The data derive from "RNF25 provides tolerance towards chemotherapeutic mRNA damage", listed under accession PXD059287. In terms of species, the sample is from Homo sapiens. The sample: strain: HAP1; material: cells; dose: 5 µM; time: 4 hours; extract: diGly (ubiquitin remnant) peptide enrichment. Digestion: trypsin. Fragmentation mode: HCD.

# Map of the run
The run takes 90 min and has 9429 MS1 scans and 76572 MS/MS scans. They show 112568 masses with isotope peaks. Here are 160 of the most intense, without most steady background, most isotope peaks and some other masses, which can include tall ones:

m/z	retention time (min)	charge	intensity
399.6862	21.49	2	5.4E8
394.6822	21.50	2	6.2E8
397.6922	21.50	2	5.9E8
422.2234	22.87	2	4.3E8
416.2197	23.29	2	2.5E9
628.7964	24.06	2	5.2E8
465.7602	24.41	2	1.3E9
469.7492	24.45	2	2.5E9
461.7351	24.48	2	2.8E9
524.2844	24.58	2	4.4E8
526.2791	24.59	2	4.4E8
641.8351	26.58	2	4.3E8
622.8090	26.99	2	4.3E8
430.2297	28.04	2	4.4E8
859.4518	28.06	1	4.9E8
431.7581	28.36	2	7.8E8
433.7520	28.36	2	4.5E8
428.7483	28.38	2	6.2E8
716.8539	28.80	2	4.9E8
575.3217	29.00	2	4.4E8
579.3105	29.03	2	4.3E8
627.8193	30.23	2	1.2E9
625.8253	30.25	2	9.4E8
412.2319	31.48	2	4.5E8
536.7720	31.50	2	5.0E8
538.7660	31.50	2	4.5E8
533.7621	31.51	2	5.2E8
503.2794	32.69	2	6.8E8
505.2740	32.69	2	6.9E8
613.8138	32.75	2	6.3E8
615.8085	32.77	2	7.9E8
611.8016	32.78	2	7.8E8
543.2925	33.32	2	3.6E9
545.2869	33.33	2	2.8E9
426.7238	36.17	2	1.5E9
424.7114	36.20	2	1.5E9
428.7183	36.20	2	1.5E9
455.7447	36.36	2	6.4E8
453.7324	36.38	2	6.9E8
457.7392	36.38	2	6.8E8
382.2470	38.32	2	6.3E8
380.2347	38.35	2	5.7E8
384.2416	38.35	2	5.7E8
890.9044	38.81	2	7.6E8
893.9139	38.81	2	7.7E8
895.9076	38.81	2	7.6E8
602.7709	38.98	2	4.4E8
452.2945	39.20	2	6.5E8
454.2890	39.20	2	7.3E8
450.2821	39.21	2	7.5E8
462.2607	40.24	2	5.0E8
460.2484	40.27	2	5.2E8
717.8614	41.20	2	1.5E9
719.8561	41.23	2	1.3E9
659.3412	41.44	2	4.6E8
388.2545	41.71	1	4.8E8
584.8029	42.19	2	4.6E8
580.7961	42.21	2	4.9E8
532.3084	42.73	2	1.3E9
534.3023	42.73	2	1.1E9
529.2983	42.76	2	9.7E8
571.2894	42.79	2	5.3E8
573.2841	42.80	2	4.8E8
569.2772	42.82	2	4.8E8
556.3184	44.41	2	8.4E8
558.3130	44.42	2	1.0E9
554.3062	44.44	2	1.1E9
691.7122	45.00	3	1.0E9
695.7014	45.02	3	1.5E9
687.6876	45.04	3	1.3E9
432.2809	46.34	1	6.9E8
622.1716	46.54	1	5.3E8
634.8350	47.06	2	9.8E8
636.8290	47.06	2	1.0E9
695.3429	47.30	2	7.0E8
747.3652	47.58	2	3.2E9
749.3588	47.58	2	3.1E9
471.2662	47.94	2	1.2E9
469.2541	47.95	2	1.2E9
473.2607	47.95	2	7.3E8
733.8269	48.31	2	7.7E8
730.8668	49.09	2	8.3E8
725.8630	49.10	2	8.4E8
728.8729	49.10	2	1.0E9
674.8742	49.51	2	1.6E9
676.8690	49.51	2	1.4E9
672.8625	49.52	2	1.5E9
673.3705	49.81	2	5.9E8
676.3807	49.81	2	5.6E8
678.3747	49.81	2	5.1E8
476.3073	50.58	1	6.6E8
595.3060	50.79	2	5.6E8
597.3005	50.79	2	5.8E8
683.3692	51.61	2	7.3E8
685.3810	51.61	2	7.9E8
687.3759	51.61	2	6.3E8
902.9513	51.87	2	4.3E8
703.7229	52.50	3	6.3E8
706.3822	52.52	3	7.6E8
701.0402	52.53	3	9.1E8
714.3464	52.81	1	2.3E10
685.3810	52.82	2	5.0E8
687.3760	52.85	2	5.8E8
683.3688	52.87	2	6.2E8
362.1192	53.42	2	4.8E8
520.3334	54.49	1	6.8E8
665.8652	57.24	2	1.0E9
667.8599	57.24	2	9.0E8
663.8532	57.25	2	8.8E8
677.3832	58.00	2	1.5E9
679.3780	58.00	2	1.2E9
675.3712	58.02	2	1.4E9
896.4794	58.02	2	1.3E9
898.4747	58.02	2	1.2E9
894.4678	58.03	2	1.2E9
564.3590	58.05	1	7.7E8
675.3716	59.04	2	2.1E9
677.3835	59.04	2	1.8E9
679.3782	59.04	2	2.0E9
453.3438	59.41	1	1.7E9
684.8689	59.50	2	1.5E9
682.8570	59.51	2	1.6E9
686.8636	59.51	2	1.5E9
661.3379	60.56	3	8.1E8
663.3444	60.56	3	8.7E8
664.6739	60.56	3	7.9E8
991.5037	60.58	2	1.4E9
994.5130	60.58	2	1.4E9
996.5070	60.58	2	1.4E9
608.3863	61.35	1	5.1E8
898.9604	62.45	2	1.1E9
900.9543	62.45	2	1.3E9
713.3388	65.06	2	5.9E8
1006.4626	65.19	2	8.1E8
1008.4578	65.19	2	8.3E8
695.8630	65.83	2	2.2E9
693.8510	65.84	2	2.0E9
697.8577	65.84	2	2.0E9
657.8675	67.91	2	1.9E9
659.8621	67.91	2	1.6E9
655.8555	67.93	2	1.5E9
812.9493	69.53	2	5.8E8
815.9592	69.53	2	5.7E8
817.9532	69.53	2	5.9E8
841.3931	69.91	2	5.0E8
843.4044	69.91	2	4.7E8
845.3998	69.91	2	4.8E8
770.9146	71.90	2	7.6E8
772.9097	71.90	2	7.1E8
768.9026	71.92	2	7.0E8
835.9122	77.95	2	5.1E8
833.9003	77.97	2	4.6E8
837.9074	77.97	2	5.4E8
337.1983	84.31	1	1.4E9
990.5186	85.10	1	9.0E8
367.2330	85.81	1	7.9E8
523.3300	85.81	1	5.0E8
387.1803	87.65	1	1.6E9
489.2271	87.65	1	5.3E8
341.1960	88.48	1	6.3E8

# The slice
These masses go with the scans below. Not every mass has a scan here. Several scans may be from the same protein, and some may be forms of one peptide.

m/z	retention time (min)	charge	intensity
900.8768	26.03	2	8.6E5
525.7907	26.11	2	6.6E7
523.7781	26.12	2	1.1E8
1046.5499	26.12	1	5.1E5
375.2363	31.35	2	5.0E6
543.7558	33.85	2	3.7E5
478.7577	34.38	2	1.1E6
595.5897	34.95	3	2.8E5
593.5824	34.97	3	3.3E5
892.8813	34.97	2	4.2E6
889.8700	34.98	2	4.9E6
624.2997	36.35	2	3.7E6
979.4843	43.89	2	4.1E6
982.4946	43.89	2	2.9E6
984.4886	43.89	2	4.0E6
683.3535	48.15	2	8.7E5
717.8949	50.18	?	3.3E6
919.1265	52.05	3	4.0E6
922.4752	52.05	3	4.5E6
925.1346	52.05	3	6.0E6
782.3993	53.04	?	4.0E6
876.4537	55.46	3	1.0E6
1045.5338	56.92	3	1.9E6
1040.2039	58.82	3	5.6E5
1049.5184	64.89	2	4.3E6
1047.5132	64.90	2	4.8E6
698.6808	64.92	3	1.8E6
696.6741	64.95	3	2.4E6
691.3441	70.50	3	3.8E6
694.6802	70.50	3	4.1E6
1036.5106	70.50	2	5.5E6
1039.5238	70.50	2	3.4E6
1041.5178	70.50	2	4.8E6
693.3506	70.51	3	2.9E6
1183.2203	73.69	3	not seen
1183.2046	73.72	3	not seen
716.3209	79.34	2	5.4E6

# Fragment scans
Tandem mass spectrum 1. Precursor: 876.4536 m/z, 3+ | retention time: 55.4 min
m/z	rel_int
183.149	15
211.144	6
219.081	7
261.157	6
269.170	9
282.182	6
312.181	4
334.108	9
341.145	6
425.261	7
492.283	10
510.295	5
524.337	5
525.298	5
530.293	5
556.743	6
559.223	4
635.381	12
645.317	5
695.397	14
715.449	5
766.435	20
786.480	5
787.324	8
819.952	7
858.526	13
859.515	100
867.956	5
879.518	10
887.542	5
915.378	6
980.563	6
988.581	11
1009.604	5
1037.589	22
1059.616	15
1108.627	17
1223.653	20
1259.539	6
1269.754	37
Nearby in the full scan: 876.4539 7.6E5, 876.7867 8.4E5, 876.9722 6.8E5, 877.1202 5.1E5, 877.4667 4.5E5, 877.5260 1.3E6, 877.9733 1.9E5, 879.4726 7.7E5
Interpretation: AM[Oxidation]DPQDLQNTEVPIATTAK[GG]LVNK 98%
Source protein: Rab3 GTPase-activating protein non-catalytic subunit (RAB3GAP2, Q9H2M9)
Fragment annotation: 261.157 [y2]; 715.449 [y5]; 786.480 [y6]; 887.542 [y7]; 988.581 [y8]; 1059.616 [y9]; 1269.754 [y11]; 635.381 [y11 2+]; 219.081 [b2]; 334.108 [b3]; 559.223 [b5]; 787.324 [b7]; 915.378 [b8]; 1259.539 [b11]; 282.182 [int PIA]; 341.145 [int DPQ]

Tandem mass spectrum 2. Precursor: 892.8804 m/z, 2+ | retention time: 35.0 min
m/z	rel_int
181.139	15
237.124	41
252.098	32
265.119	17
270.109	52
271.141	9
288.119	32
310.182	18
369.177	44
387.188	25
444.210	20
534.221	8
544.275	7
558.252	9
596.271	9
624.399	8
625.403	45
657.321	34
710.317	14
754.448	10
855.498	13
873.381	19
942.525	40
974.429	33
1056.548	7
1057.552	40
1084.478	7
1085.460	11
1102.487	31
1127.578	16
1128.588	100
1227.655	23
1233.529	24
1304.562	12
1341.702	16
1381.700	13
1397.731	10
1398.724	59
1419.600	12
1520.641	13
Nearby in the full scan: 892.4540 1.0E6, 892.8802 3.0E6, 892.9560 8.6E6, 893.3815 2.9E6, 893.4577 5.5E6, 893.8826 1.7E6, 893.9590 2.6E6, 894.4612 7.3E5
Interpretation: TYTDAMQTYNGNDER[Label:13C(6)] 99%
Source protein: Tetraspanin-7 (TSPAN7, P41732)
Fragment annotation: 181.139 [y1]; 310.182 [y2]; 596.271 [y5]; 710.317 [y6]; 873.381 [y7]; 974.429 [y8]; 1102.487 [y9]; 1233.529 [y10]; 1304.562 [y11]; 1419.600 [y12]; 1520.641 [y13]; 265.119 [b2]; 1084.478 [y9-H2O]; 1085.460 [y9-NH3]; 534.221 [b5-H2O]; 237.124 [a2]; 270.109 [int TDA-H2O]; 288.119 [int TDA]

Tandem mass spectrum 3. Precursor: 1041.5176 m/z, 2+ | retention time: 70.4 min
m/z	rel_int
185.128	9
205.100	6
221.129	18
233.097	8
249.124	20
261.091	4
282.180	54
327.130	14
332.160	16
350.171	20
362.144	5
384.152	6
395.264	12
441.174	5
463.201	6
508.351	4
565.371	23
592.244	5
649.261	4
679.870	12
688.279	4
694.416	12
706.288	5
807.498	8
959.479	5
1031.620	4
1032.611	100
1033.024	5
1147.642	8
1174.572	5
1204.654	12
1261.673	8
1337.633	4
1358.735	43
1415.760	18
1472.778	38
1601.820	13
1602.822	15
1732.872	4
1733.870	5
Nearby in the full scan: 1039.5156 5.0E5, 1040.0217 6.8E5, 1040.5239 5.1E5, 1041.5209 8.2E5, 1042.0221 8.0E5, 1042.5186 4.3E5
Interpretation: TFTMEGGPGGDPQLEGLIPR[Label:13C(6)15N(4)] 99%
Source protein: Kinesin-like protein KIFC1 (KIFC1, Q9BW19)
Fragment annotation: 185.128 [y1]; 282.180 [y2]; 395.264 [y3]; 508.351 [y4]; 565.371 [y5]; 694.416 [y6]; 807.498 [y7]; 1032.611 [y9]; 1147.642 [y10]; 1204.654 [y11]; 1261.673 [y12]; 1358.735 [y13]; 679.870 [y13 2+]; 1415.760 [y14]; 1472.778 [y15]; 1601.820 [y16]; 1732.872 [y17]; 249.124 [b2]; 350.171 [b3]; 332.160 [b3-H2O]; 463.201 [b4-H2O]; 592.244 [b5-H2O]; 649.261 [b6-H2O]; 706.288 [b7-H2O]; 221.129 [a2]; 205.100 [int TM-CO]; 233.097 [int TM]; 261.091 [int ME]; 327.130 [int PGGD]; 1602.822 [y16 M+1]; 1733.870 [y17 M+1]

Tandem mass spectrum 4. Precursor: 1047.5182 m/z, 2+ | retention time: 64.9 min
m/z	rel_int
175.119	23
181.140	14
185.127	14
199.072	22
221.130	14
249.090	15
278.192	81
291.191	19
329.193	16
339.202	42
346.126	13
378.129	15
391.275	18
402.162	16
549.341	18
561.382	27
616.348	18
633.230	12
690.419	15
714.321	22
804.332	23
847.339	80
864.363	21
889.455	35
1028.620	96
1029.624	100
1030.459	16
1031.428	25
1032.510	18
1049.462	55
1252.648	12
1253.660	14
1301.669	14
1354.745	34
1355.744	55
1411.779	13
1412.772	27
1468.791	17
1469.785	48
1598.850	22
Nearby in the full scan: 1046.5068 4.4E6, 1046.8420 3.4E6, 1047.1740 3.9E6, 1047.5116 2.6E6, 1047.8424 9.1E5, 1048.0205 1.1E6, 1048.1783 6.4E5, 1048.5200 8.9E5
Interpretation: TFTM[Oxidation]EGGPGGDPQLEGLIPR[Label:13C(6)] 90%
Source protein: Kinesin-like protein KIFC1 (KIFC1, Q9BW19)
Fragment annotation: 181.140 [y1]; 278.192 [y2]; 391.275 [y3]; 561.382 [y5]; 690.419 [y6]; 1028.620 [y9]; 1354.745 [y13]; 1411.779 [y14]; 1468.791 [y15]; 221.130 [a2]; 339.202 [int PQL]; 1029.624 [y9 M+1]; 1355.744 [y13 M+1]

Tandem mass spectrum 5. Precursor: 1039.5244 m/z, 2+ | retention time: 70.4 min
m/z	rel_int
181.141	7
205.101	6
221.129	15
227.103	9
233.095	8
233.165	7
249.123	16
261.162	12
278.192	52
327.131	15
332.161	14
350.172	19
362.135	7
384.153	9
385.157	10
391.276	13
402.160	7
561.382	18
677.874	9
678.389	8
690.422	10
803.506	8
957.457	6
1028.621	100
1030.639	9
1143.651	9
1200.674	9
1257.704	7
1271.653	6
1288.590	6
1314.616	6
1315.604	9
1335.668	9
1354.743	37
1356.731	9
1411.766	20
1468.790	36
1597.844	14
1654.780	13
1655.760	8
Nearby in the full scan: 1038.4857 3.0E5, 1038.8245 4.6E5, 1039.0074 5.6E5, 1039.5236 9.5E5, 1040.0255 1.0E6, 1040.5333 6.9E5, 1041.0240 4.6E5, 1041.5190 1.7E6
Against scan 4, this peptide measures about 15.99 Da lighter. The peaks in common include that scan's y2, y3, y5, y6, y9, y13, y14 and y15.
Interpretation: TFTMEGGPGGDPQLEGLIPR[Label:13C(6)] 99%
Source protein: Kinesin-like protein KIFC1 (KIFC1, Q9BW19)
Fragment annotation: 181.141 [y1]; 278.192 [y2]; 391.276 [y3]; 561.382 [y5]; 690.422 [y6]; 803.506 [y7]; 1028.621 [y9]; 1143.651 [y10]; 1200.674 [y11]; 1257.704 [y12]; 1354.743 [y13]; 677.874 [y13 2+]; 1411.766 [y14]; 1468.790 [y15]; 1597.844 [y16]; 249.123 [b2]; 350.172 [b3]; 261.162 [y2-NH3]; 332.161 [b3-H2O]; 221.129 [a2]; 205.101 [int TM-CO]; 233.095 [int TM]; 327.131 [int PGGD]

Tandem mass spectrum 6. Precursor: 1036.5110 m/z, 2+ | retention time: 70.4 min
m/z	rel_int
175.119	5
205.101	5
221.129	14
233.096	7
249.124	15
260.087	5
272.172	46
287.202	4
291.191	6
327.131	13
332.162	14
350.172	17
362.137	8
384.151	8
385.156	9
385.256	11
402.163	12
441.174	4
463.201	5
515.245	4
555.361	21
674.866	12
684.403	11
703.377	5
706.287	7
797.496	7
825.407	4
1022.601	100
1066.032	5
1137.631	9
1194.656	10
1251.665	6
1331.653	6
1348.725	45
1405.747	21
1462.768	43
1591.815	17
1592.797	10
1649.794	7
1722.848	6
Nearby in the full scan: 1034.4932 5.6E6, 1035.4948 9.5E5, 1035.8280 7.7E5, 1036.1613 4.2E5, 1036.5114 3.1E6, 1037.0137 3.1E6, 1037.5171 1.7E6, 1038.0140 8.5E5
Relative to scan 5, this peptide measures about 6.03 Da lighter. Recurring here: scan 5's b2 and b3. Moved by the same mass: scan 5's y1 to 175.119, y2 to 272.172, y3 to 385.256, y5 to 555.361, y6 to 684.403.
Interpretation: TFTMEGGPGGDPQLEGLIPR 99%
Source protein: Kinesin-like protein KIFC1 (KIFC1, Q9BW19)
Fragment annotation: 175.119 [y1]; 272.172 [y2]; 385.256 [y3]; 555.361 [y5]; 684.403 [y6]; 797.496 [y7]; 1022.601 [y9]; 1137.631 [y10]; 1194.656 [y11]; 1251.665 [y12]; 1348.725 [y13]; 674.866 [y13 2+]; 1405.747 [y14]; 703.377 [y14 2+]; 1462.768 [y15]; 1591.815 [y16]; 1722.848 [y17]; 249.124 [b2]; 350.172 [b3]; 332.162 [b3-H2O]; 463.201 [b4-H2O]; 706.287 [b7-H2O]; 221.129 [a2]; 205.101 [int TM-CO]; 233.096 [int TM]; 327.131 [int PGGD]; 362.137 [int TME]

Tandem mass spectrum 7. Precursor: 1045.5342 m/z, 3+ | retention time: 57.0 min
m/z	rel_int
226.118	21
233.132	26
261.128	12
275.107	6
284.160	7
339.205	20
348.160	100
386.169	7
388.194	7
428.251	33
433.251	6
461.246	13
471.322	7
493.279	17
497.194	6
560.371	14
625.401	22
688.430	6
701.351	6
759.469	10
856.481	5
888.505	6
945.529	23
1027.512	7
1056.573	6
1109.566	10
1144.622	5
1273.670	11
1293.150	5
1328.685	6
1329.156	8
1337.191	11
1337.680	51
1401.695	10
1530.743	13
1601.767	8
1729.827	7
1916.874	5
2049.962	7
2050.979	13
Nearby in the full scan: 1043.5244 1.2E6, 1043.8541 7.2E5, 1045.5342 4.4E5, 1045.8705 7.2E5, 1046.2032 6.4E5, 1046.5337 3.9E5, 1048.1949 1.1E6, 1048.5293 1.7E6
Interpretation: TVM[Oxidation]IPGPQLK[Label:2H(4)]PEEEYEEAQGEAQK[Label:2H(4)]PQLA 90%
Source protein: Large ribosomal subunit protein mL45 (MRPL45, Q9BRJ2)
Fragment annotation: 428.251 [y4]; 560.371 [y5]; 688.430 [y6]; 759.469 [y7]; 888.505 [y8]; 945.529 [y9]; 1144.622 [y11]; 1273.670 [y12]; 2049.962 [y18]; 1337.680 [y24 2+]; 348.160 [b3]; 461.246 [b4]; 1056.573 [y10-NH3]; 1328.685 [y24-H2O 2+]; 1329.156 [y24-NH3 2+]; 284.160 [b3-CH4SO]; 433.251 [a4]; 226.118 [int PQ]; 233.132 [int M[Oxidation]I-CO]; 261.128 [int M[Oxidation]I]; 339.205 [int PQL]; 386.169 [int EAQG]; 471.322 [int PQLK[Label:2H(4)]]; 493.279 [int PGPQL]; 625.401 [int PGPQLK[Label:2H(4)]]; 2050.979 [y18 M+1]

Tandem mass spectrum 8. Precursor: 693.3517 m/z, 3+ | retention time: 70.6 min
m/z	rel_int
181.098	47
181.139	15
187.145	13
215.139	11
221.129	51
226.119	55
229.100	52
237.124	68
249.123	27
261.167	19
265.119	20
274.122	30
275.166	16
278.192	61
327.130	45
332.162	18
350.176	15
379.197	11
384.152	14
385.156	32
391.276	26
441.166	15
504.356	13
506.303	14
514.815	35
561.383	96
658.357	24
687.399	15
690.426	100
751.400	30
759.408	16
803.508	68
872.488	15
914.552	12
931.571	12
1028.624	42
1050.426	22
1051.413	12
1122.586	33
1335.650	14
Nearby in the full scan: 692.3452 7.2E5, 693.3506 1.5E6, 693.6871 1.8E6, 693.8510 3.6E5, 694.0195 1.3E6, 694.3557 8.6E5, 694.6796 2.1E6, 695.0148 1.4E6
Same neutral mass as scan 5, in a different charge state and at about the same time. Shared peaks include that scan's b3, y1, y2, y3, y5, y6, y7 and y9.
Interpretation: TFTMEGGPGGDPQLEGLIPR[Label:13C(6)] 99%
Source protein: Kinesin-like protein KIFC1 (KIFC1, Q9BW19)
Fragment annotation: 181.139 [y1]; 278.192 [y2]; 391.276 [y3]; 504.356 [y4]; 561.383 [y5]; 690.426 [y6]; 803.508 [y7]; 931.571 [y8]; 1028.624 [y9]; 514.815 [y9 2+]; 249.123 [b2]; 350.176 [b3]; 1050.426 [b11]; 261.167 [y2-NH3]; 914.552 [y8-NH3]; 506.303 [y9-NH3 2+]; 332.162 [b3-H2O]; 221.129 [a2]; 226.119 [int PQ]; 327.130 [int PGGD]

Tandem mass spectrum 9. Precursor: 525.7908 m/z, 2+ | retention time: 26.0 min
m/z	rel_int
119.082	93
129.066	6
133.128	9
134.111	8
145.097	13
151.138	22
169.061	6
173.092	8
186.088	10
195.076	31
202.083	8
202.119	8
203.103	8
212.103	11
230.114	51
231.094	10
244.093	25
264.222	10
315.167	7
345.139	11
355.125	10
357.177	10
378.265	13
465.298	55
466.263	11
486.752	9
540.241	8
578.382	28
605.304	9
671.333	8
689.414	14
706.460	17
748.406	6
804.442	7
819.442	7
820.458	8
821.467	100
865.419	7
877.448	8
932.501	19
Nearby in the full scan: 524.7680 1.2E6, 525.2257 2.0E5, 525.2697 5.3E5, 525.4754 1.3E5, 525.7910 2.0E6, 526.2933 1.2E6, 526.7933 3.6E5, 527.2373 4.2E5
Interpretation: TQDQISNIK[Label:2H(4)] 99%
Source protein: LIM and SH3 domain protein 1 (LASP1, Q14847)
Fragment annotation: 151.138 [y1]; 264.222 [y2]; 378.265 [y3]; 465.298 [y4]; 578.382 [y5]; 821.467 [y7]; 230.114 [b2]; 345.139 [b3]; 133.128 [y1-H2O]; 134.111 [y1-NH3]; 689.414 [y6-NH3]; 804.442 [y7-NH3]; 932.501 [y8-NH3]; 466.263 [y8-H2O 2+]; 212.103 [b2-H2O]; 202.119 [a2]; 202.083 [int SN]; 244.093 [int QD]; 315.167 [int ISN]; 357.177 [int DQI]

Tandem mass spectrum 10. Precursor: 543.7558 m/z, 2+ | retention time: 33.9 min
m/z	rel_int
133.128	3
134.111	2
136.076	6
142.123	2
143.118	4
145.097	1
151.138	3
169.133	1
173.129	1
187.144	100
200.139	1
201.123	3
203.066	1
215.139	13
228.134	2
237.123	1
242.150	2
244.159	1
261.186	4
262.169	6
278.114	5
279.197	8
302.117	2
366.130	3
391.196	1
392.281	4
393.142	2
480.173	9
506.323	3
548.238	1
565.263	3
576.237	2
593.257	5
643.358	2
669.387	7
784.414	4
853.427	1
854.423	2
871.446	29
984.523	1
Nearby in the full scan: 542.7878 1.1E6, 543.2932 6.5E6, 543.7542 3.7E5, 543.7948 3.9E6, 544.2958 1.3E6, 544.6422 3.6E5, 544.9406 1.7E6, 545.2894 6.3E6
Interpretation: not identified

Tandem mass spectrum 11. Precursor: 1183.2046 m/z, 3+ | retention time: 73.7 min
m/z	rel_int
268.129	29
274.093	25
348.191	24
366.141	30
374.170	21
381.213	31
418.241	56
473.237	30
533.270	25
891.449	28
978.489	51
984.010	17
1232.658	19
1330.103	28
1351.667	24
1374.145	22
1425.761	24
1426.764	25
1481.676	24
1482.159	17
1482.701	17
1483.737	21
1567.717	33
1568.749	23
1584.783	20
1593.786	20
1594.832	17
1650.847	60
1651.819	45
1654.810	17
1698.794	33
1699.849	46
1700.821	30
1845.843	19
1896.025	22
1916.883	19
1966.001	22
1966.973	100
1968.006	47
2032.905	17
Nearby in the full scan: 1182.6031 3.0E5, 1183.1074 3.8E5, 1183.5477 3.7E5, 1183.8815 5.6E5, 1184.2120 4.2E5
Interpretation: ASSQVLSESPSQDSLDAFMSEMK[GG]SGSTLDGVSR 90%
Source protein: Kanadaptin (SLC4A1AP, Q9BWU0)
Fragment annotation: 418.241 [y4]; 533.270 [y5]; 891.449 [y9]; 978.489 [y10]; 1351.667 [y12]; 1567.717 [y14]; 1698.794 [y15]; 1845.843 [y16]; 1916.883 [y17]; 1330.103 [y24 2+]; 1481.676 [y27 2+]; 374.170 [b4]; 473.237 [b5]

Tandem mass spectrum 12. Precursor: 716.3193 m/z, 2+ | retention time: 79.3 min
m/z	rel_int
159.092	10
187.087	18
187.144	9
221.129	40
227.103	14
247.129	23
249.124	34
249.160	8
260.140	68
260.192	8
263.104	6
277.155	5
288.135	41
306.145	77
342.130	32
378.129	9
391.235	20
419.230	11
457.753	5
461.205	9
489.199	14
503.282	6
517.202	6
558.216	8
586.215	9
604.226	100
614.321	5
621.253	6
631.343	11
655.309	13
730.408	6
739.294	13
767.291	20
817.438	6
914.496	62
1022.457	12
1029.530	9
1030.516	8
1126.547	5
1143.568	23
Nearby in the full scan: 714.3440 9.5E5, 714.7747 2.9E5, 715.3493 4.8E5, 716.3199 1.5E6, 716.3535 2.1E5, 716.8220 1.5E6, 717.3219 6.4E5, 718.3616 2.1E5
Interpretation: TFGIPEDFDYID 90%
Source protein: Meiotic nuclear division protein 1 homolog (MND1, Q9BWT6)
Fragment annotation: 247.129 [y2]; 249.124 [b2]; 306.145 [b3]; 419.230 [b4]; 1022.457 [b9]; 288.135 [b3-H2O]; 221.129 [a2]; 391.235 [a4]; 342.130 [int PED]; 378.129 [int DFD]; 489.199 [int PEDF]; 604.226 [int PEDFD]; 767.291 [int PEDFDY]

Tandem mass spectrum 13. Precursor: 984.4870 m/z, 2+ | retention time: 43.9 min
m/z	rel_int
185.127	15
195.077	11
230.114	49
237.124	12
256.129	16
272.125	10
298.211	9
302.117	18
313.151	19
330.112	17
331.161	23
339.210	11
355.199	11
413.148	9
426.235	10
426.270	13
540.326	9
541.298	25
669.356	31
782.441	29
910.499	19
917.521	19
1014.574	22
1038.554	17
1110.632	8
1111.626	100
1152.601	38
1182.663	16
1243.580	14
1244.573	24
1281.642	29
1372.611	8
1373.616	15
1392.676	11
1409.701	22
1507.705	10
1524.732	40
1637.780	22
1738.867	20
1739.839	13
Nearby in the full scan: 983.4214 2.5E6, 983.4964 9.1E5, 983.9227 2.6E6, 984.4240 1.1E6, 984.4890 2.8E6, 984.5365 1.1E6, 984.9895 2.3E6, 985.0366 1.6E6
Interpretation: TQTLDQENQQLQDQLR[Label:13C(6)15N(4)] 99%
Source protein: Kinesin-like protein KIFC1 (KIFC1, Q9BW19)
Fragment annotation: 185.127 [y1]; 298.211 [y2]; 426.270 [y3]; 541.298 [y4]; 669.356 [y5]; 782.441 [y6]; 910.499 [y7]; 1038.554 [y8]; 1152.601 [y9]; 1281.642 [y10]; 1409.701 [y11]; 1524.732 [y12]; 1738.867 [y14]; 230.114 [b2]; 331.161 [b3]; 1392.676 [y11-NH3]; 1507.705 [y12-NH3]; 313.151 [b3-H2O]; 426.235 [b4-H2O]

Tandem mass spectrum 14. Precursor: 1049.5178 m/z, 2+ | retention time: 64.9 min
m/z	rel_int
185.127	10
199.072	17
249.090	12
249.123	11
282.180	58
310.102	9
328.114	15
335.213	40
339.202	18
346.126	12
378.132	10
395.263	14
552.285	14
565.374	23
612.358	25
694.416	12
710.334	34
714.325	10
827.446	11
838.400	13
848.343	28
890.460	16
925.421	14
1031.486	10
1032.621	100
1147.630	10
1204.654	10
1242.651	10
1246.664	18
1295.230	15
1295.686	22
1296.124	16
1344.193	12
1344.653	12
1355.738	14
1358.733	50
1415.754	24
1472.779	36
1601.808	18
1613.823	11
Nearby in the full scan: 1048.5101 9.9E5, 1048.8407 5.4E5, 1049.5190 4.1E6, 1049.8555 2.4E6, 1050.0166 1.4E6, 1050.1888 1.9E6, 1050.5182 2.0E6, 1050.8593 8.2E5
Compared with scan 3, this peptide measures about 16.00 Da heavier. Recurring here: that scan's y6, y9, y10, y11, y13, y14, y15 and y16.
Interpretation: TFTM[Oxidation]EGGPGGDPQLEGLIPR[Label:13C(6)15N(4)] 99%
Source protein: Kinesin-like protein KIFC1 (KIFC1, Q9BW19)
Fragment annotation: 185.127 [y1]; 282.180 [y2]; 395.263 [y3]; 565.374 [y5]; 694.416 [y6]; 1032.621 [y9]; 1147.630 [y10]; 1204.654 [y11]; 1358.733 [y13]; 1415.754 [y14]; 1472.779 [y15]; 1601.808 [y16]; 249.123 [b2]; 249.090 [int TM[Oxidation]]; 339.202 [int PQL]; 378.132 [int TM[Oxidation]E]

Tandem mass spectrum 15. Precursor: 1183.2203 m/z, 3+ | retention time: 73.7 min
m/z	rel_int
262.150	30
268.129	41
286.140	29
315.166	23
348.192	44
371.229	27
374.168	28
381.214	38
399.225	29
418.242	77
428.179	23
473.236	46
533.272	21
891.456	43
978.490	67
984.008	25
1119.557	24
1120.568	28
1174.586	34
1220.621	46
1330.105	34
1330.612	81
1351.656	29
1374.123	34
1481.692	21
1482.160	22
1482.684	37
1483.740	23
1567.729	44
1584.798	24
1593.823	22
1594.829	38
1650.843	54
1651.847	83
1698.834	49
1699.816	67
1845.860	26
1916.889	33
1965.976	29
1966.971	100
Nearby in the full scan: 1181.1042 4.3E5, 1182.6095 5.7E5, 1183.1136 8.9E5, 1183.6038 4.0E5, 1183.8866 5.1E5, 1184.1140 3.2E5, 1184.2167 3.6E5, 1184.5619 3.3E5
Same precursor as scan 11 and at about the same time. The peaks in common include scan 11's y5, y9, y10, y12, y14, y16, y17 and y24 2+.
Interpretation: ASSQVLSESPSQDSLDAFMSEMK[GG]SGSTLDGVSR 90%
Source protein: Kanadaptin (SLC4A1AP, Q9BWU0)
Fragment annotation: 262.150 [y2]; 418.242 [y4]; 533.272 [y5]; 891.456 [y9]; 978.490 [y10]; 1220.621 [y11]; 1351.656 [y12]; 1567.729 [y14]; 1845.860 [y16]; 1916.889 [y17]; 1330.105 [y24 2+]; 374.168 [b4]; 473.236 [b5]; 315.166 [y6-NH3 2+]; 286.140 [int LDG]; 428.179 [int PSQD]; 1330.612 [y24 2+ M+1]

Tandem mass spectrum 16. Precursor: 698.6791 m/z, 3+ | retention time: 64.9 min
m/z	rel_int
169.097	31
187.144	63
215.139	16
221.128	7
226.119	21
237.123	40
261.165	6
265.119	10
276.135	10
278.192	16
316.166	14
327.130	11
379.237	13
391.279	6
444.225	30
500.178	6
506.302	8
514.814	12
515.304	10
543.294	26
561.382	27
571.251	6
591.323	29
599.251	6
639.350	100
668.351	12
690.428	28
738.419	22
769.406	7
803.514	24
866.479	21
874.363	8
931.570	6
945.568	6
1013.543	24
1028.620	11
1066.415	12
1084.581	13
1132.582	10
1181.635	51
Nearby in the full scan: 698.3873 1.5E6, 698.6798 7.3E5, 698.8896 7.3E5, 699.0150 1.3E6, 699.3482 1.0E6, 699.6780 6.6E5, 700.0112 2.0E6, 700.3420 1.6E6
Same neutral mass as scan 4, in a different charge state and at about the same time. Shared peaks include that scan's y2, y3, y5, y6 and y9.
Interpretation: TFTM[Oxidation]EGGPGGDPQLEGLIPR[Label:13C(6)] 85%
Source protein: Kinesin-like protein KIFC1 (KIFC1, Q9BW19)
Fragment annotation: 278.192 [y2]; 391.279 [y3]; 561.382 [y5]; 690.428 [y6]; 803.514 [y7]; 931.570 [y8]; 1028.620 [y9]; 514.814 [y9 2+]; 1066.415 [b11]; 261.165 [y2-NH3]; 506.302 [y9-NH3 2+]; 221.128 [a2]; 327.130 [int PGGD]

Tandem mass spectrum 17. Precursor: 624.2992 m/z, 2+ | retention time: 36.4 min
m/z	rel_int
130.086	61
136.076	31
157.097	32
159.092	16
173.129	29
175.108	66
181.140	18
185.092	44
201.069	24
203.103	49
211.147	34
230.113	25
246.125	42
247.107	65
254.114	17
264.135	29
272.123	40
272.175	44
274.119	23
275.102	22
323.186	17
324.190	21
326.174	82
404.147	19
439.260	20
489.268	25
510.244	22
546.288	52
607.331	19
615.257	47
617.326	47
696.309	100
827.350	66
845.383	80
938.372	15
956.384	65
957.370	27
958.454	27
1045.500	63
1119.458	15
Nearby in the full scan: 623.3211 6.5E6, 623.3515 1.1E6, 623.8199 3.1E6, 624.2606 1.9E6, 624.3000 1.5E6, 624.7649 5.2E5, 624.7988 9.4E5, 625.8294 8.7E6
Interpretation: TTSLC[+125.0477]AGPSASK 90%
Source protein: Kanadaptin (SLC4A1AP, Q9BWU0)
Fragment annotation: 489.268 [y5]; 546.288 [y6]; 617.326 [y7]; 845.383 [y8]; 1045.500 [y10]; 203.103 [b2]; 130.086 [y1-NH3]; 185.092 [b2-H2O]; 272.123 [b3-H2O]; 175.108 [a2]

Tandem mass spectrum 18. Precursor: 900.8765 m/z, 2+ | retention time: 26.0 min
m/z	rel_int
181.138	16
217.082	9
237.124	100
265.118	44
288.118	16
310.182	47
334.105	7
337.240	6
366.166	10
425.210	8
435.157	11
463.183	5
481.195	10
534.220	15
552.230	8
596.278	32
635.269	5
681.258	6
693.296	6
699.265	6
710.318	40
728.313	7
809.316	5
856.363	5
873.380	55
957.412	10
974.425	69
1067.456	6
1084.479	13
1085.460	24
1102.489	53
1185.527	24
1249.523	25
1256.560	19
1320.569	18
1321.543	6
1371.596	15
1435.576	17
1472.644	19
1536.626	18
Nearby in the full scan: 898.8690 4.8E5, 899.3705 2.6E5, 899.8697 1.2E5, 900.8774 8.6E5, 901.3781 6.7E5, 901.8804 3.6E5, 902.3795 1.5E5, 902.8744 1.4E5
Against scan 2, this peptide measures about 15.99 Da heavier. Recurring here: scan 2's b2, y1, y2, y5, y6, y7, y8 and y9. Moved by the same mass: scan 2's y10 to 1249.523, y11 to 1320.569, y12 to 1435.576, y13 to 1536.626.
Interpretation: TYTDAM[Oxidation]QTYNGNDER[Label:13C(6)] 99%
Source protein: Tetraspanin-7 (TSPAN7, P41732)
Fragment annotation: 181.138 [y1]; 310.182 [y2]; 425.210 [y3]; 596.278 [y5]; 710.318 [y6]; 873.380 [y7]; 974.425 [y8]; 1102.489 [y9]; 1249.523 [y10]; 1320.569 [y11]; 1435.576 [y12]; 1536.626 [y13]; 265.118 [b2]; 366.166 [b3]; 481.195 [b4]; 552.230 [b5]; 699.265 [b6]; 693.296 [y6-NH3]; 856.363 [y7-NH3]; 957.412 [y8-NH3]; 1084.479 [y9-H2O]; 1085.460 [y9-NH3]; 1185.527 [y10-CH4SO]; 1256.560 [y11-CH4SO]; 1371.596 [y12-CH4SO]; 1472.644 [y13-CH4SO]; 463.183 [b4-H2O]; 534.220 [b5-H2O]; 635.269 [b6-CH4SO]; 681.258 [b6-H2O]; 809.316 [b7-H2O]; 237.124 [a2]; 217.082 [int TD]; 288.118 [int TDA]; 334.105 [int DAM[Oxidation]]; 435.157 [int TDAM[Oxidation]]

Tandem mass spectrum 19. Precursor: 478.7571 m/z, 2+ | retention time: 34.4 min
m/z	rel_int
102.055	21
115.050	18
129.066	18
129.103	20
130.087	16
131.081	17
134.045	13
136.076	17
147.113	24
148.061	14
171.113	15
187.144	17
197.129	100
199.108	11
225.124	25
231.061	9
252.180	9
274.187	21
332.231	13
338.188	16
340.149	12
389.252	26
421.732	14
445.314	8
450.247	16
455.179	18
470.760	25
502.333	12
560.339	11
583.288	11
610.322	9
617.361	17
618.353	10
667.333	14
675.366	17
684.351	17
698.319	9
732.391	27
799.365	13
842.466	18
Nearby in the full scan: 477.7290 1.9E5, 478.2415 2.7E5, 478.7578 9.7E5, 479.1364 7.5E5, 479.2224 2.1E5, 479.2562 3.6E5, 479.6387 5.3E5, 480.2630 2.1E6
Interpretation: [Gln->pyro-Glu]-QIDDLK[GG]K 99%
Source protein: Ataxin-2 (ATXN2, Q99700)
Fragment annotation: 147.113 [y1]; 389.252 [y2]; 502.333 [y3]; 617.361 [y4]; 732.391 [y5]; 225.124 [b2]; 340.149 [b3]; 455.179 [b4]; 129.103 [y1-H2O]; 130.087 [y1-NH3]; 197.129 [a2]

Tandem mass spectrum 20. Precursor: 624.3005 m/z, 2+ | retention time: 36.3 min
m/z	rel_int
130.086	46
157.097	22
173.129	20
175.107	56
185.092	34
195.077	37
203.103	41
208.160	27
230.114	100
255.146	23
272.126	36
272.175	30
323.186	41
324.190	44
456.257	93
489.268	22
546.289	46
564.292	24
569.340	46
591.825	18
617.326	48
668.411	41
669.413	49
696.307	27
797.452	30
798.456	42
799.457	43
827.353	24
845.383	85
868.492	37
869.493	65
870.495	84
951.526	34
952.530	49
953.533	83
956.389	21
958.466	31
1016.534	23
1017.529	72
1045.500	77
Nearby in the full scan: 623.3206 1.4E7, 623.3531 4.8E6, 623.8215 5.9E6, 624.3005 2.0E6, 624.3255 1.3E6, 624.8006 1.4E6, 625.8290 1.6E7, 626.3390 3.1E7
Same precursor as scan 17 and at about the same time. Shared peaks include scan 17's b2, y5, y6, y7, y8 and y10.
Interpretation: TTSLC[+125.0477]AGPSASK 90%
Source protein: Kanadaptin (SLC4A1AP, Q9BWU0)
Fragment annotation: 489.268 [y5]; 546.289 [y6]; 617.326 [y7]; 845.383 [y8]; 958.466 [y9]; 1045.500 [y10]; 203.103 [b2]; 130.086 [y1-NH3]; 185.092 [b2-H2O]; 272.126 [b3-H2O]; 175.107 [a2]
Probably co-isolated: TQM[Oxidation]AEVLPSPR, 2+, precursor 622.82. Ions: 230.114 [b2]; 456.257 [y4]; 569.340 [y5]; 668.411 [y6]; 797.452 [y7]; 868.492 [y8]

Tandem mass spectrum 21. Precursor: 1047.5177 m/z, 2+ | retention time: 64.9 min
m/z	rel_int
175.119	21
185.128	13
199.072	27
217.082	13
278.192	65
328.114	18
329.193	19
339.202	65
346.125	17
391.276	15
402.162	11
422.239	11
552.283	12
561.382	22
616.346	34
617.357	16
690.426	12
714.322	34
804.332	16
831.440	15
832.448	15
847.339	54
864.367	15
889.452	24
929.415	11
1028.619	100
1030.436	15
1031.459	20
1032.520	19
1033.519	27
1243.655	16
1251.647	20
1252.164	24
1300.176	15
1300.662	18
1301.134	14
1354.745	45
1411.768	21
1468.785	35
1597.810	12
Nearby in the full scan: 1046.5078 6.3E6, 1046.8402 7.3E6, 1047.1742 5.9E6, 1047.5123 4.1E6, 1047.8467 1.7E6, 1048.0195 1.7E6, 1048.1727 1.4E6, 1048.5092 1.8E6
Same precursor as scan 4 and at about the same time. The peaks in common include scan 4's y2, y3, y5, y6, y9, y13, y14 and y15.
Interpretation: TFTM[Oxidation]EGGPGGDPQLEGLIPR[Label:13C(6)] 90%
Source protein: Kinesin-like protein KIFC1 (KIFC1, Q9BW19)
Fragment annotation: 278.192 [y2]; 391.276 [y3]; 561.382 [y5]; 690.426 [y6]; 1028.619 [y9]; 1354.745 [y13]; 1411.768 [y14]; 1468.785 [y15]; 339.202 [int PQL]

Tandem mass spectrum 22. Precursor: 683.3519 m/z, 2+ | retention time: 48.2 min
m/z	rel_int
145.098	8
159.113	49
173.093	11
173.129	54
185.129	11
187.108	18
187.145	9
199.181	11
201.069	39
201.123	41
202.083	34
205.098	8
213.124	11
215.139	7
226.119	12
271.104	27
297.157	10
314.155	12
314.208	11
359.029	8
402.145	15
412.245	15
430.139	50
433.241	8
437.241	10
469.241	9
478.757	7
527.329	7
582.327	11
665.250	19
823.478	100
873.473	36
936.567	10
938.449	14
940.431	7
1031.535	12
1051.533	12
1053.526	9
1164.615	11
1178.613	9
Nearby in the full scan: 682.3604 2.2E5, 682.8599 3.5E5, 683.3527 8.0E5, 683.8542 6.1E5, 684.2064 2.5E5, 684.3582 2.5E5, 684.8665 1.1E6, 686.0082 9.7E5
Interpretation: SNC[+125.0477]IPQATALSK[+8.0142] 60%
Source protein: Zinc finger protein Rlf (RLF, Q13129), if the peptide is right
Fragment annotation: 527.329 [y5]; 823.478 [y8]; 412.245 [y8 2+]; 936.567 [y9]; 1164.615 [y10]; 202.083 [b2]; 430.139 [b3]; 940.431 [b8]; 402.145 [a3]; 297.157 [int PQA]; 469.241 [int PQATA]; 582.327 [int PQATAL]

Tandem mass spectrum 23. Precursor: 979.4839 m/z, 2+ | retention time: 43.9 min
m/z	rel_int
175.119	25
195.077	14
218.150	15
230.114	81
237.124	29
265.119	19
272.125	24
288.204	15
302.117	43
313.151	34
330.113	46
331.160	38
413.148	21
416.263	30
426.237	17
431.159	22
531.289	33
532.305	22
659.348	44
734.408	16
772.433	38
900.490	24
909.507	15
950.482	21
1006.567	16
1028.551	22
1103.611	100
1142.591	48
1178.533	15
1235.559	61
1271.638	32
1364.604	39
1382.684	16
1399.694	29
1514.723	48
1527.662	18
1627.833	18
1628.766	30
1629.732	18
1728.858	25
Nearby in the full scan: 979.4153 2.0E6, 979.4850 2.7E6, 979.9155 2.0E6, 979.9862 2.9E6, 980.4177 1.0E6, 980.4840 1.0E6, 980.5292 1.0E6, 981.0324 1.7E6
Compared with scan 13, this peptide measures about 10.01 Da lighter. The peaks in common include that scan's b2 and b3. Shifted by that mass: that scan's y1 to 175.119, y2 to 288.204, y3 to 416.263, y4 to 531.289, y5 to 659.348.
Interpretation: TQTLDQENQQLQDQLR 99%
Source protein: Kinesin-like protein KIFC1 (KIFC1, Q9BW19)
Fragment annotation: 175.119 [y1]; 288.204 [y2]; 416.263 [y3]; 531.289 [y4]; 659.348 [y5]; 772.433 [y6]; 900.490 [y7]; 1028.551 [y8]; 1142.591 [y9]; 1271.638 [y10]; 1399.694 [y11]; 1514.723 [y12]; 1728.858 [y14]; 230.114 [b2]; 331.160 [b3]; 313.151 [b3-H2O]; 426.237 [b4-H2O]

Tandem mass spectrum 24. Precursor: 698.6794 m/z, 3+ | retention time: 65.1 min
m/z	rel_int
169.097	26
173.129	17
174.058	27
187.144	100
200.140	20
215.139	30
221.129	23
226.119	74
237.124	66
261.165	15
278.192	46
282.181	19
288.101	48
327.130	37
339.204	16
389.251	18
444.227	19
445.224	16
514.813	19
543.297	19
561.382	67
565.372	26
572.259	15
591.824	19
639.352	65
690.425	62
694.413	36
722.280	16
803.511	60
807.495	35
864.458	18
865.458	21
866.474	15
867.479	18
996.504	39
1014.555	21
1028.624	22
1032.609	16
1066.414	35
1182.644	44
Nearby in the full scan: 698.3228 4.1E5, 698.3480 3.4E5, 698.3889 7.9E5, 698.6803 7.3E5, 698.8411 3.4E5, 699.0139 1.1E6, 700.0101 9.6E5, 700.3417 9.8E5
Same precursor as scan 16 and at about the same time. Recurring here: that scan's b11, y2, y5, y6, y7, y9 and y9 2+.
Interpretation: TFTM[Oxidation]EGGPGGDPQLEGLIPR[Label:13C(6)] 90%
Source protein: Kinesin-like protein KIFC1 (KIFC1, Q9BW19)
Fragment annotation: 278.192 [y2]; 561.382 [y5]; 690.425 [y6]; 803.511 [y7]; 1028.624 [y9]; 514.813 [y9 2+]; 1066.414 [b11]; 261.165 [y2-NH3]; 722.280 [b7-H2O]; 221.129 [a2]; 327.130 [int PGGD]; 339.204 [int PQL]

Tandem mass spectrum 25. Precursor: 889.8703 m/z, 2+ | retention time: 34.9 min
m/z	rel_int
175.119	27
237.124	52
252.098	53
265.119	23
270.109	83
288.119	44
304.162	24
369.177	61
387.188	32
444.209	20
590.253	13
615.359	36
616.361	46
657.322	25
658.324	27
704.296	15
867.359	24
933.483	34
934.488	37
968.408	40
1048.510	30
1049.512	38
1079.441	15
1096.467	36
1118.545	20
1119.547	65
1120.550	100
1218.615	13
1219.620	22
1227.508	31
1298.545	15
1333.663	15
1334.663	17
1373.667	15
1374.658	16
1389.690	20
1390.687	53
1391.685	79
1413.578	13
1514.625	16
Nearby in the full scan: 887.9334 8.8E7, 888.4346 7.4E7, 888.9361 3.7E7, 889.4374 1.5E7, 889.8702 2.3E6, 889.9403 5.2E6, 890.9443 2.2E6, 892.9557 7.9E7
Relative to scan 2, this peptide measures about 6.02 Da lighter. The peaks in common include that scan's b2. Moved by the same mass: that scan's y1 to 175.119, y2 to 304.162, y5 to 590.253, y6 to 704.296, y7 to 867.359.
Interpretation: TYTDAMQTYNGNDER 99%
Source protein: Tetraspanin-7 (TSPAN7, P41732)
Fragment annotation: 175.119 [y1]; 304.162 [y2]; 590.253 [y5]; 704.296 [y6]; 867.359 [y7]; 968.408 [y8]; 1096.467 [y9]; 1227.508 [y10]; 1298.545 [y11]; 1413.578 [y12]; 1514.625 [y13]; 265.119 [b2]; 1079.441 [y9-NH3]; 237.124 [a2]; 270.109 [int TDA-H2O]; 288.119 [int TDA]

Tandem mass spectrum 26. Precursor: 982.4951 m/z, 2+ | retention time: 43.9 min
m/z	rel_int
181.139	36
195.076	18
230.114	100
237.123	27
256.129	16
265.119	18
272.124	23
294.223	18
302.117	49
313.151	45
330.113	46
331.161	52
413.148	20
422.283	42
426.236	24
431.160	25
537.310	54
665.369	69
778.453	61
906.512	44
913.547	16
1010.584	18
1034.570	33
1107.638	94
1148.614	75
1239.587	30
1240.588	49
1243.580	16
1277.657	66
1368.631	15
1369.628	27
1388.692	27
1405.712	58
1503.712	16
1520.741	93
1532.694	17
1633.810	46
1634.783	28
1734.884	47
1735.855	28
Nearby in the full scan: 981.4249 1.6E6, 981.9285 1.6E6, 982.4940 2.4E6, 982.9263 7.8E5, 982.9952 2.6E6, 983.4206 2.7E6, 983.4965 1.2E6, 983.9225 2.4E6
Relative to scan 23, the neutral mass is about 6.02 Da heavier. Recurring here: that scan's b2 and b3. Shifted by that mass: that scan's y1 to 181.139, y2 to 294.223, y3 to 422.283, y4 to 537.310, y5 to 665.369.
Interpretation: TQTLDQENQQLQDQLR[Label:13C(6)] 99%
Source protein: Kinesin-like protein KIFC1 (KIFC1, Q9BW19)
Fragment annotation: 181.139 [y1]; 294.223 [y2]; 422.283 [y3]; 537.310 [y4]; 665.369 [y5]; 778.453 [y6]; 906.512 [y7]; 1034.570 [y8]; 1148.614 [y9]; 1277.657 [y10]; 1405.712 [y11]; 1520.741 [y12]; 1734.884 [y14]; 230.114 [b2]; 331.161 [b3]; 1388.692 [y11-NH3]; 1503.712 [y12-NH3]; 313.151 [b3-H2O]; 426.236 [b4-H2O]

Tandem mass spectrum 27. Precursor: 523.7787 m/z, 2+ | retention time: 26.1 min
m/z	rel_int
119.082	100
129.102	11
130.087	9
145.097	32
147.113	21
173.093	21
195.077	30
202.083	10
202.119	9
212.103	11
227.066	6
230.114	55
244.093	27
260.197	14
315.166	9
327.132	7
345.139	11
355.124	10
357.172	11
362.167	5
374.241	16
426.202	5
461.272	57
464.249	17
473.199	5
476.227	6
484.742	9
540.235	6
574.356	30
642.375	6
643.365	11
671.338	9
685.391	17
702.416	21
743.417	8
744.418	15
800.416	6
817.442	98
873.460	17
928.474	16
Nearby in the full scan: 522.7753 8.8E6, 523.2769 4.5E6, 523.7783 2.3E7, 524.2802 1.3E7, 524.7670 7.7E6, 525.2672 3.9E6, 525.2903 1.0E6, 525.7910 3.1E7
Relative to scan 9, the neutral mass is about 4.02 Da lighter. Shared peaks include that scan's b2 and b3. Moved by the same mass: scan 9's y1 to 147.113, y2 to 260.197, y3 to 374.241, y4 to 461.272, y5 to 574.356.
Interpretation: TQDQISNIK 99%
Source protein: LIM and SH3 domain protein 1 (LASP1, Q14847)
Fragment annotation: 147.113 [y1]; 260.197 [y2]; 374.241 [y3]; 461.272 [y4]; 574.356 [y5]; 702.416 [y6]; 817.442 [y7]; 230.114 [b2]; 345.139 [b3]; 473.199 [b4]; 129.102 [y1-H2O]; 130.087 [y1-NH3]; 685.391 [y6-NH3]; 800.416 [y7-NH3]; 928.474 [y8-NH3]; 464.249 [y8-H2O 2+]; 212.103 [b2-H2O]; 327.132 [b3-H2O]; 202.119 [a2]; 202.083 [int SN]; 244.093 [int QD]; 315.166 [int ISN]

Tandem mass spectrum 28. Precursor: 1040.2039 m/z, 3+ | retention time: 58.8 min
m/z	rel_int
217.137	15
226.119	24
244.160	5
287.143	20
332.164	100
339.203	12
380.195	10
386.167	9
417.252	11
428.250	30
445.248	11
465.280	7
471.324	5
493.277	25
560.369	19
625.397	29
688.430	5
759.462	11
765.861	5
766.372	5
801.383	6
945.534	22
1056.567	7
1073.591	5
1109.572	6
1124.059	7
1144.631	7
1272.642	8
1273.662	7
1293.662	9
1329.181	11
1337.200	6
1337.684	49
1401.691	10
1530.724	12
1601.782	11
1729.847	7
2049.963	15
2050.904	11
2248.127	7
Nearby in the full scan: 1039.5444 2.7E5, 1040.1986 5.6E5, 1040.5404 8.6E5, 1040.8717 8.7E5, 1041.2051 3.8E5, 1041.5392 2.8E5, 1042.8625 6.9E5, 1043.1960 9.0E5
Relative to scan 7, the neutral mass is about 15.99 Da lighter. Recurring here: scan 7's y5, y6, y7, y9, y11, y12, y18 and y24 2+. Moved by the same mass: that scan's b3 to 332.164, b4 to 445.248.
Interpretation: TVMIPGPQLK[Label:2H(4)]PEEEYEEAQGEAQK[Label:2H(4)]PQLA 90%
Source protein: Large ribosomal subunit protein mL45 (MRPL45, Q9BRJ2)
Fragment annotation: 428.250 [y4]; 560.369 [y5]; 688.430 [y6]; 759.462 [y7]; 945.534 [y9]; 1073.591 [y10]; 1144.631 [y11]; 1273.662 [y12]; 2049.963 [y18]; 1337.684 [y24 2+]; 332.164 [b3]; 445.248 [b4]; 1056.567 [y10-NH3]; 1329.181 [y24-NH3 2+]; 417.252 [a4]; 226.119 [int PQ]; 339.203 [int PQL]; 380.195 [int PGPQ]; 386.167 [int EAQG]; 471.324 [int PQLK[Label:2H(4)]]; 493.277 [int PGPQL]; 625.397 [int PGPQLK[Label:2H(4)]]

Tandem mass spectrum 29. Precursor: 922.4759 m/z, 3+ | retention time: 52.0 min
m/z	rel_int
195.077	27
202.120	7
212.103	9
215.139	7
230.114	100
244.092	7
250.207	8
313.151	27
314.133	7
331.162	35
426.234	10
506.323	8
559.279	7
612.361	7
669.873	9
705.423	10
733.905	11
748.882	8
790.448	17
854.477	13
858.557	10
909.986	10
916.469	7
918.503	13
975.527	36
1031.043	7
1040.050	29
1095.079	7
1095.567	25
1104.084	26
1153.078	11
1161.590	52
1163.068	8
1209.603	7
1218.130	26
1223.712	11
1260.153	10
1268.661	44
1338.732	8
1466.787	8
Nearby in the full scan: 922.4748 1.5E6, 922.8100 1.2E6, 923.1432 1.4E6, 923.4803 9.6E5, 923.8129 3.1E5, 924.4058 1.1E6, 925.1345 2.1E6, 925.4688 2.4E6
Relative to scan 26, this peptide measures about 801.43 Da heavier. Shared peaks include scan 26's b2 and b3. Shifted by that mass: that scan's y3 to 1223.712 (y10 here), y4 to 1338.732 (y11 here), y5 to 1466.787 (y12 here).
Interpretation: TQTLDQENQQLQDQLR[Label:13C(6)]DAQQQVK[Label:2H(4)] 99%
Source protein: Kinesin-like protein KIFC1 (KIFC1, Q9BW19)
Fragment annotation: 250.207 [y2]; 506.323 [y4]; 705.423 [y6]; 1223.712 [y10]; 612.361 [y10 2+]; 1338.732 [y11]; 669.873 [y11 2+]; 1466.787 [y12]; 733.905 [y12 2+]; 790.448 [y13 2+]; 854.477 [y14 2+]; 918.503 [y15 2+]; 975.527 [y16 2+]; 1040.050 [y17 2+]; 1104.084 [y18 2+]; 1161.590 [y19 2+]; 1218.130 [y20 2+]; 1268.661 [y21 2+]; 230.114 [b2]; 331.162 [b3]; 559.279 [b5]; 909.986 [y15-NH3 2+]; 1031.043 [y17-H2O 2+]; 1095.079 [y18-H2O 2+]; 1095.567 [y18-NH3 2+]; 1153.078 [y19-NH3 2+]; 1209.603 [y20-NH3 2+]; 1260.153 [y21-NH3 2+]; 212.103 [b2-H2O]; 313.151 [b3-H2O]; 314.133 [b3-NH3]; 426.234 [b4-H2O]; 202.120 [a2]; 916.469 [precursor-H2O 3+]; 215.139 [int TL]; 244.092 [int DQ]

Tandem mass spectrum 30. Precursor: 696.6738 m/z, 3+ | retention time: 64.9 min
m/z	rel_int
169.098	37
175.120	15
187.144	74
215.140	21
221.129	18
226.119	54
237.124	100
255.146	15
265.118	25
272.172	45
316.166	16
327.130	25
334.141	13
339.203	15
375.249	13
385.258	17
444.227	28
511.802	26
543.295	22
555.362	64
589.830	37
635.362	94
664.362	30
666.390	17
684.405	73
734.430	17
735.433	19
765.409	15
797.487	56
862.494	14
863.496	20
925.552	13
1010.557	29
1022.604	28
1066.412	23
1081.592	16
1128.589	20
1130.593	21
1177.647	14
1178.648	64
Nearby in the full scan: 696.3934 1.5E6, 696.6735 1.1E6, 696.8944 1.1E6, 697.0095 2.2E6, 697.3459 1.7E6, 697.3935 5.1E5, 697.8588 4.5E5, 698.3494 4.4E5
Against scan 16, this peptide measures about 6.02 Da lighter. The peaks in common include that scan's b11. Moved by the same mass: scan 16's y2 to 272.172, y3 to 385.258, y5 to 555.362, y6 to 684.405, y7 to 797.487.
Interpretation: TFTM[Oxidation]EGGPGGDPQLEGLIPR 90%
Source protein: Kinesin-like protein KIFC1 (KIFC1, Q9BW19)
Fragment annotation: 175.120 [y1]; 272.172 [y2]; 385.258 [y3]; 555.362 [y5]; 684.405 [y6]; 797.487 [y7]; 925.552 [y8]; 1022.604 [y9]; 511.802 [y9 2+]; 1066.412 [b11]; 255.146 [y2-NH3]; 666.390 [y6-H2O]; 221.129 [a2]; 327.130 [int PGGD]; 339.203 [int PQL]

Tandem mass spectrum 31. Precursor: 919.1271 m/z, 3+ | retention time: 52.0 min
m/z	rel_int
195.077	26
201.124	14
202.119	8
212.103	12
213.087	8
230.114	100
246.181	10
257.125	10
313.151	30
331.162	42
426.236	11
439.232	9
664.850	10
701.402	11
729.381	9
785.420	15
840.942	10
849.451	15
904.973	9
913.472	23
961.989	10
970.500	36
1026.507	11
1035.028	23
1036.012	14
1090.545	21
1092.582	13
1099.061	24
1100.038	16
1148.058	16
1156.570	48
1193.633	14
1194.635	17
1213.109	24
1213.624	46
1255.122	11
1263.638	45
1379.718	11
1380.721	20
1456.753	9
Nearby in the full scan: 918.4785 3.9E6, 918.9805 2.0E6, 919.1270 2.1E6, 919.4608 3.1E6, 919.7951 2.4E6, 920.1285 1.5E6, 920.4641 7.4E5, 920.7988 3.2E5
Compared with scan 23, this peptide measures about 797.41 Da heavier. The peaks in common include that scan's b2 and b3. Moved by the same mass: scan 23's y5 to 1456.753 (y12 here).
Interpretation: TQTLDQENQQLQDQLRDAQQQVK 99%
Source protein: Kinesin-like protein KIFC1 (KIFC1, Q9BW19)
Fragment annotation: 246.181 [y2]; 701.402 [y6]; 664.850 [y11 2+]; 1456.753 [y12]; 785.420 [y13 2+]; 849.451 [y14 2+]; 913.472 [y15 2+]; 970.500 [y16 2+]; 1035.028 [y17 2+]; 1099.061 [y18 2+]; 1156.570 [y19 2+]; 1213.109 [y20 2+]; 1263.638 [y21 2+]; 230.114 [b2]; 331.162 [b3]; 840.942 [y14-NH3 2+]; 904.973 [y15-NH3 2+]; 961.989 [y16-NH3 2+]; 1026.507 [y17-NH3 2+]; 1090.545 [y18-NH3 2+]; 1148.058 [y19-NH3 2+]; 1255.122 [y21-NH3 2+]; 212.103 [b2-H2O]; 213.087 [b2-NH3]; 313.151 [b3-H2O]; 426.236 [b4-H2O]; 202.119 [a2]; 257.125 [int QQ]

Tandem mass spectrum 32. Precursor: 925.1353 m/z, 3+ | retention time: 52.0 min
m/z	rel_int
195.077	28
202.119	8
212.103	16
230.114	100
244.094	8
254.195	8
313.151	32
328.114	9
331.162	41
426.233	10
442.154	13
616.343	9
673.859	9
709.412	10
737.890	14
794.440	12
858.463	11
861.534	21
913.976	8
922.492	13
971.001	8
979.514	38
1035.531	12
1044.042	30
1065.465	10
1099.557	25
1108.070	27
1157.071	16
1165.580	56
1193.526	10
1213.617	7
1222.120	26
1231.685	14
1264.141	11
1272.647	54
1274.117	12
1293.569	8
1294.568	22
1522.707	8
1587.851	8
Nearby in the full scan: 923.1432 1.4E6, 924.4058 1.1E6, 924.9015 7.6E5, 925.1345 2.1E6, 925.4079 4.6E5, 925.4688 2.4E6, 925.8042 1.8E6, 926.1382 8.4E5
Against scan 31, this peptide measures about 18.02 Da heavier. The peaks in common include that scan's b2 and b3. Moved by the same mass, divided by the ion's charge: that scan's y11 2+ to 673.859, y13 2+ to 794.440, y14 2+ to 858.463, y15 2+ to 922.492, y16 2+ to 979.514.
Interpretation: TQTLDQENQQLQDQLR[Label:13C(6)15N(4)]DAQQQVK[Label:13C(6)15N(2)] 99%
Source protein: Kinesin-like protein KIFC1 (KIFC1, Q9BW19)
Fragment annotation: 254.195 [y2]; 709.412 [y6]; 1231.685 [y10]; 616.343 [y10 2+]; 673.859 [y11 2+]; 737.890 [y12 2+]; 1587.851 [y13]; 794.440 [y13 2+]; 858.463 [y14 2+]; 922.492 [y15 2+]; 979.514 [y16 2+]; 1044.042 [y17 2+]; 1108.070 [y18 2+]; 1165.580 [y19 2+]; 1222.120 [y20 2+]; 1272.647 [y21 2+]; 230.114 [b2]; 331.162 [b3]; 913.976 [y15-NH3 2+]; 971.001 [y16-NH3 2+]; 1035.531 [y17-NH3 2+]; 1099.557 [y18-NH3 2+]; 1157.071 [y19-NH3 2+]; 1213.617 [y20-NH3 2+]; 1264.141 [y21-NH3 2+]; 212.103 [b2-H2O]; 313.151 [b3-H2O]; 426.233 [b4-H2O]; 202.119 [a2]; 244.094 [int DQ]

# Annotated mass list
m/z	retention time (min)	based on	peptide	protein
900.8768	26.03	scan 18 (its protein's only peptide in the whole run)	TYTDAM[Oxidation]QTYNGNDER[Label:13C(6)]	TSPAN7 (rests on one peptide)
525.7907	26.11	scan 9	TQDQISNIK[Label:2H(4)]	LASP1
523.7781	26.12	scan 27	TQDQISNIK	LASP1
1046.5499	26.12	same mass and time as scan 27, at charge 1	TQDQISNIK	LASP1
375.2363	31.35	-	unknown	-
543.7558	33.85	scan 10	unknown	-
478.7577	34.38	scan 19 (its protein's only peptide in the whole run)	[Gln->pyro-Glu]-QIDDLK[GG]K	ATXN2 (rests on one peptide)
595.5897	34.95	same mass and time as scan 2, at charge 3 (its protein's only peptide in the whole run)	TYTDAMQTYNGNDER[Label:13C(6)]	TSPAN7 (rests on one peptide)
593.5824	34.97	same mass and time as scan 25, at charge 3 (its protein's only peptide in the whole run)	TYTDAMQTYNGNDER	TSPAN7 (rests on one peptide)
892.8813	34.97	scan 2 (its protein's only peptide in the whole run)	TYTDAMQTYNGNDER[Label:13C(6)]	TSPAN7 (rests on one peptide)
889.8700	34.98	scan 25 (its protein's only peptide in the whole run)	TYTDAMQTYNGNDER	TSPAN7 (rests on one peptide)
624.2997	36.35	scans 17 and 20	TTSLC[+125.0477]AGPSASK	SLC4A1AP
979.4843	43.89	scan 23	TQTLDQENQQLQDQLR	KIFC1
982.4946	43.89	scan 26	TQTLDQENQQLQDQLR[Label:13C(6)]	KIFC1
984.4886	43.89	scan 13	TQTLDQENQQLQDQLR[Label:13C(6)15N(4)]	KIFC1
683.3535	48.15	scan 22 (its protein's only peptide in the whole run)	SNC[+125.0477]IPQATALSK[+8.0142] (uncertain)	RLF, if the peptide is right (rests on one peptide)
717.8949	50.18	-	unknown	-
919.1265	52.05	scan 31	TQTLDQENQQLQDQLRDAQQQVK	KIFC1
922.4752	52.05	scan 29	TQTLDQENQQLQDQLR[Label:13C(6)]DAQQQVK[Label:2H(4)]	KIFC1
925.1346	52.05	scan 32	TQTLDQENQQLQDQLR[Label:13C(6)15N(4)]DAQQQVK[Label:13C(6)15N(2)]	KIFC1
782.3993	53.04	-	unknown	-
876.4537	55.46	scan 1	AM[Oxidation]DPQDLQNTEVPIATTAK[GG]LVNK	RAB3GAP2
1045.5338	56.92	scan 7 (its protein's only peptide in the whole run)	TVM[Oxidation]IPGPQLK[Label:2H(4)]PEEEYEEAQGEAQK[Label:2H(4)]PQLA	MRPL45 (rests on one peptide)
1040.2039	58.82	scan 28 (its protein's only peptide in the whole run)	TVMIPGPQLK[Label:2H(4)]PEEEYEEAQGEAQK[Label:2H(4)]PQLA	MRPL45 (rests on one peptide)
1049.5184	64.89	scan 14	TFTM[Oxidation]EGGPGGDPQLEGLIPR[Label:13C(6)15N(4)]	KIFC1
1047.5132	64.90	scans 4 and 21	TFTM[Oxidation]EGGPGGDPQLEGLIPR[Label:13C(6)]	KIFC1
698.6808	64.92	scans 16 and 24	TFTM[Oxidation]EGGPGGDPQLEGLIPR[Label:13C(6)]	KIFC1
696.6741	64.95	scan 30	TFTM[Oxidation]EGGPGGDPQLEGLIPR	KIFC1
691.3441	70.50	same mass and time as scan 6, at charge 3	TFTMEGGPGGDPQLEGLIPR	KIFC1
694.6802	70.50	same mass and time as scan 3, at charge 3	TFTMEGGPGGDPQLEGLIPR[Label:13C(6)15N(4)]	KIFC1
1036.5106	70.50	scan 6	TFTMEGGPGGDPQLEGLIPR	KIFC1
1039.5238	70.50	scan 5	TFTMEGGPGGDPQLEGLIPR[Label:13C(6)]	KIFC1
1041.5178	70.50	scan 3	TFTMEGGPGGDPQLEGLIPR[Label:13C(6)15N(4)]	KIFC1
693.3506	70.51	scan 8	TFTMEGGPGGDPQLEGLIPR[Label:13C(6)]	KIFC1
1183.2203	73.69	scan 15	ASSQVLSESPSQDSLDAFMSEMK[GG]SGSTLDGVSR	SLC4A1AP
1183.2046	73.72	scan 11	ASSQVLSESPSQDSLDAFMSEMK[GG]SGSTLDGVSR	SLC4A1AP
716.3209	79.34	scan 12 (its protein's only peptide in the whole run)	TFGIPEDFDYID	MND1 (rests on one peptide)

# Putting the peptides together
- Scans 3, 4, 5, 6, 8, 13, 14, 16, 21, 23, 24, 26, 29, 30, 31 and 32: 3 peptides of Kinesin-like protein KIFC1 (KIFC1, Q9BW19). These scans cover residues 157-179 and 417-436 of its 673 residues.
- Scans 11, 15, 17 and 20: 2 peptides of Kanadaptin (SLC4A1AP, Q9BWU0). These scans cover residues 468-500 and 672-683 of its 742 residues.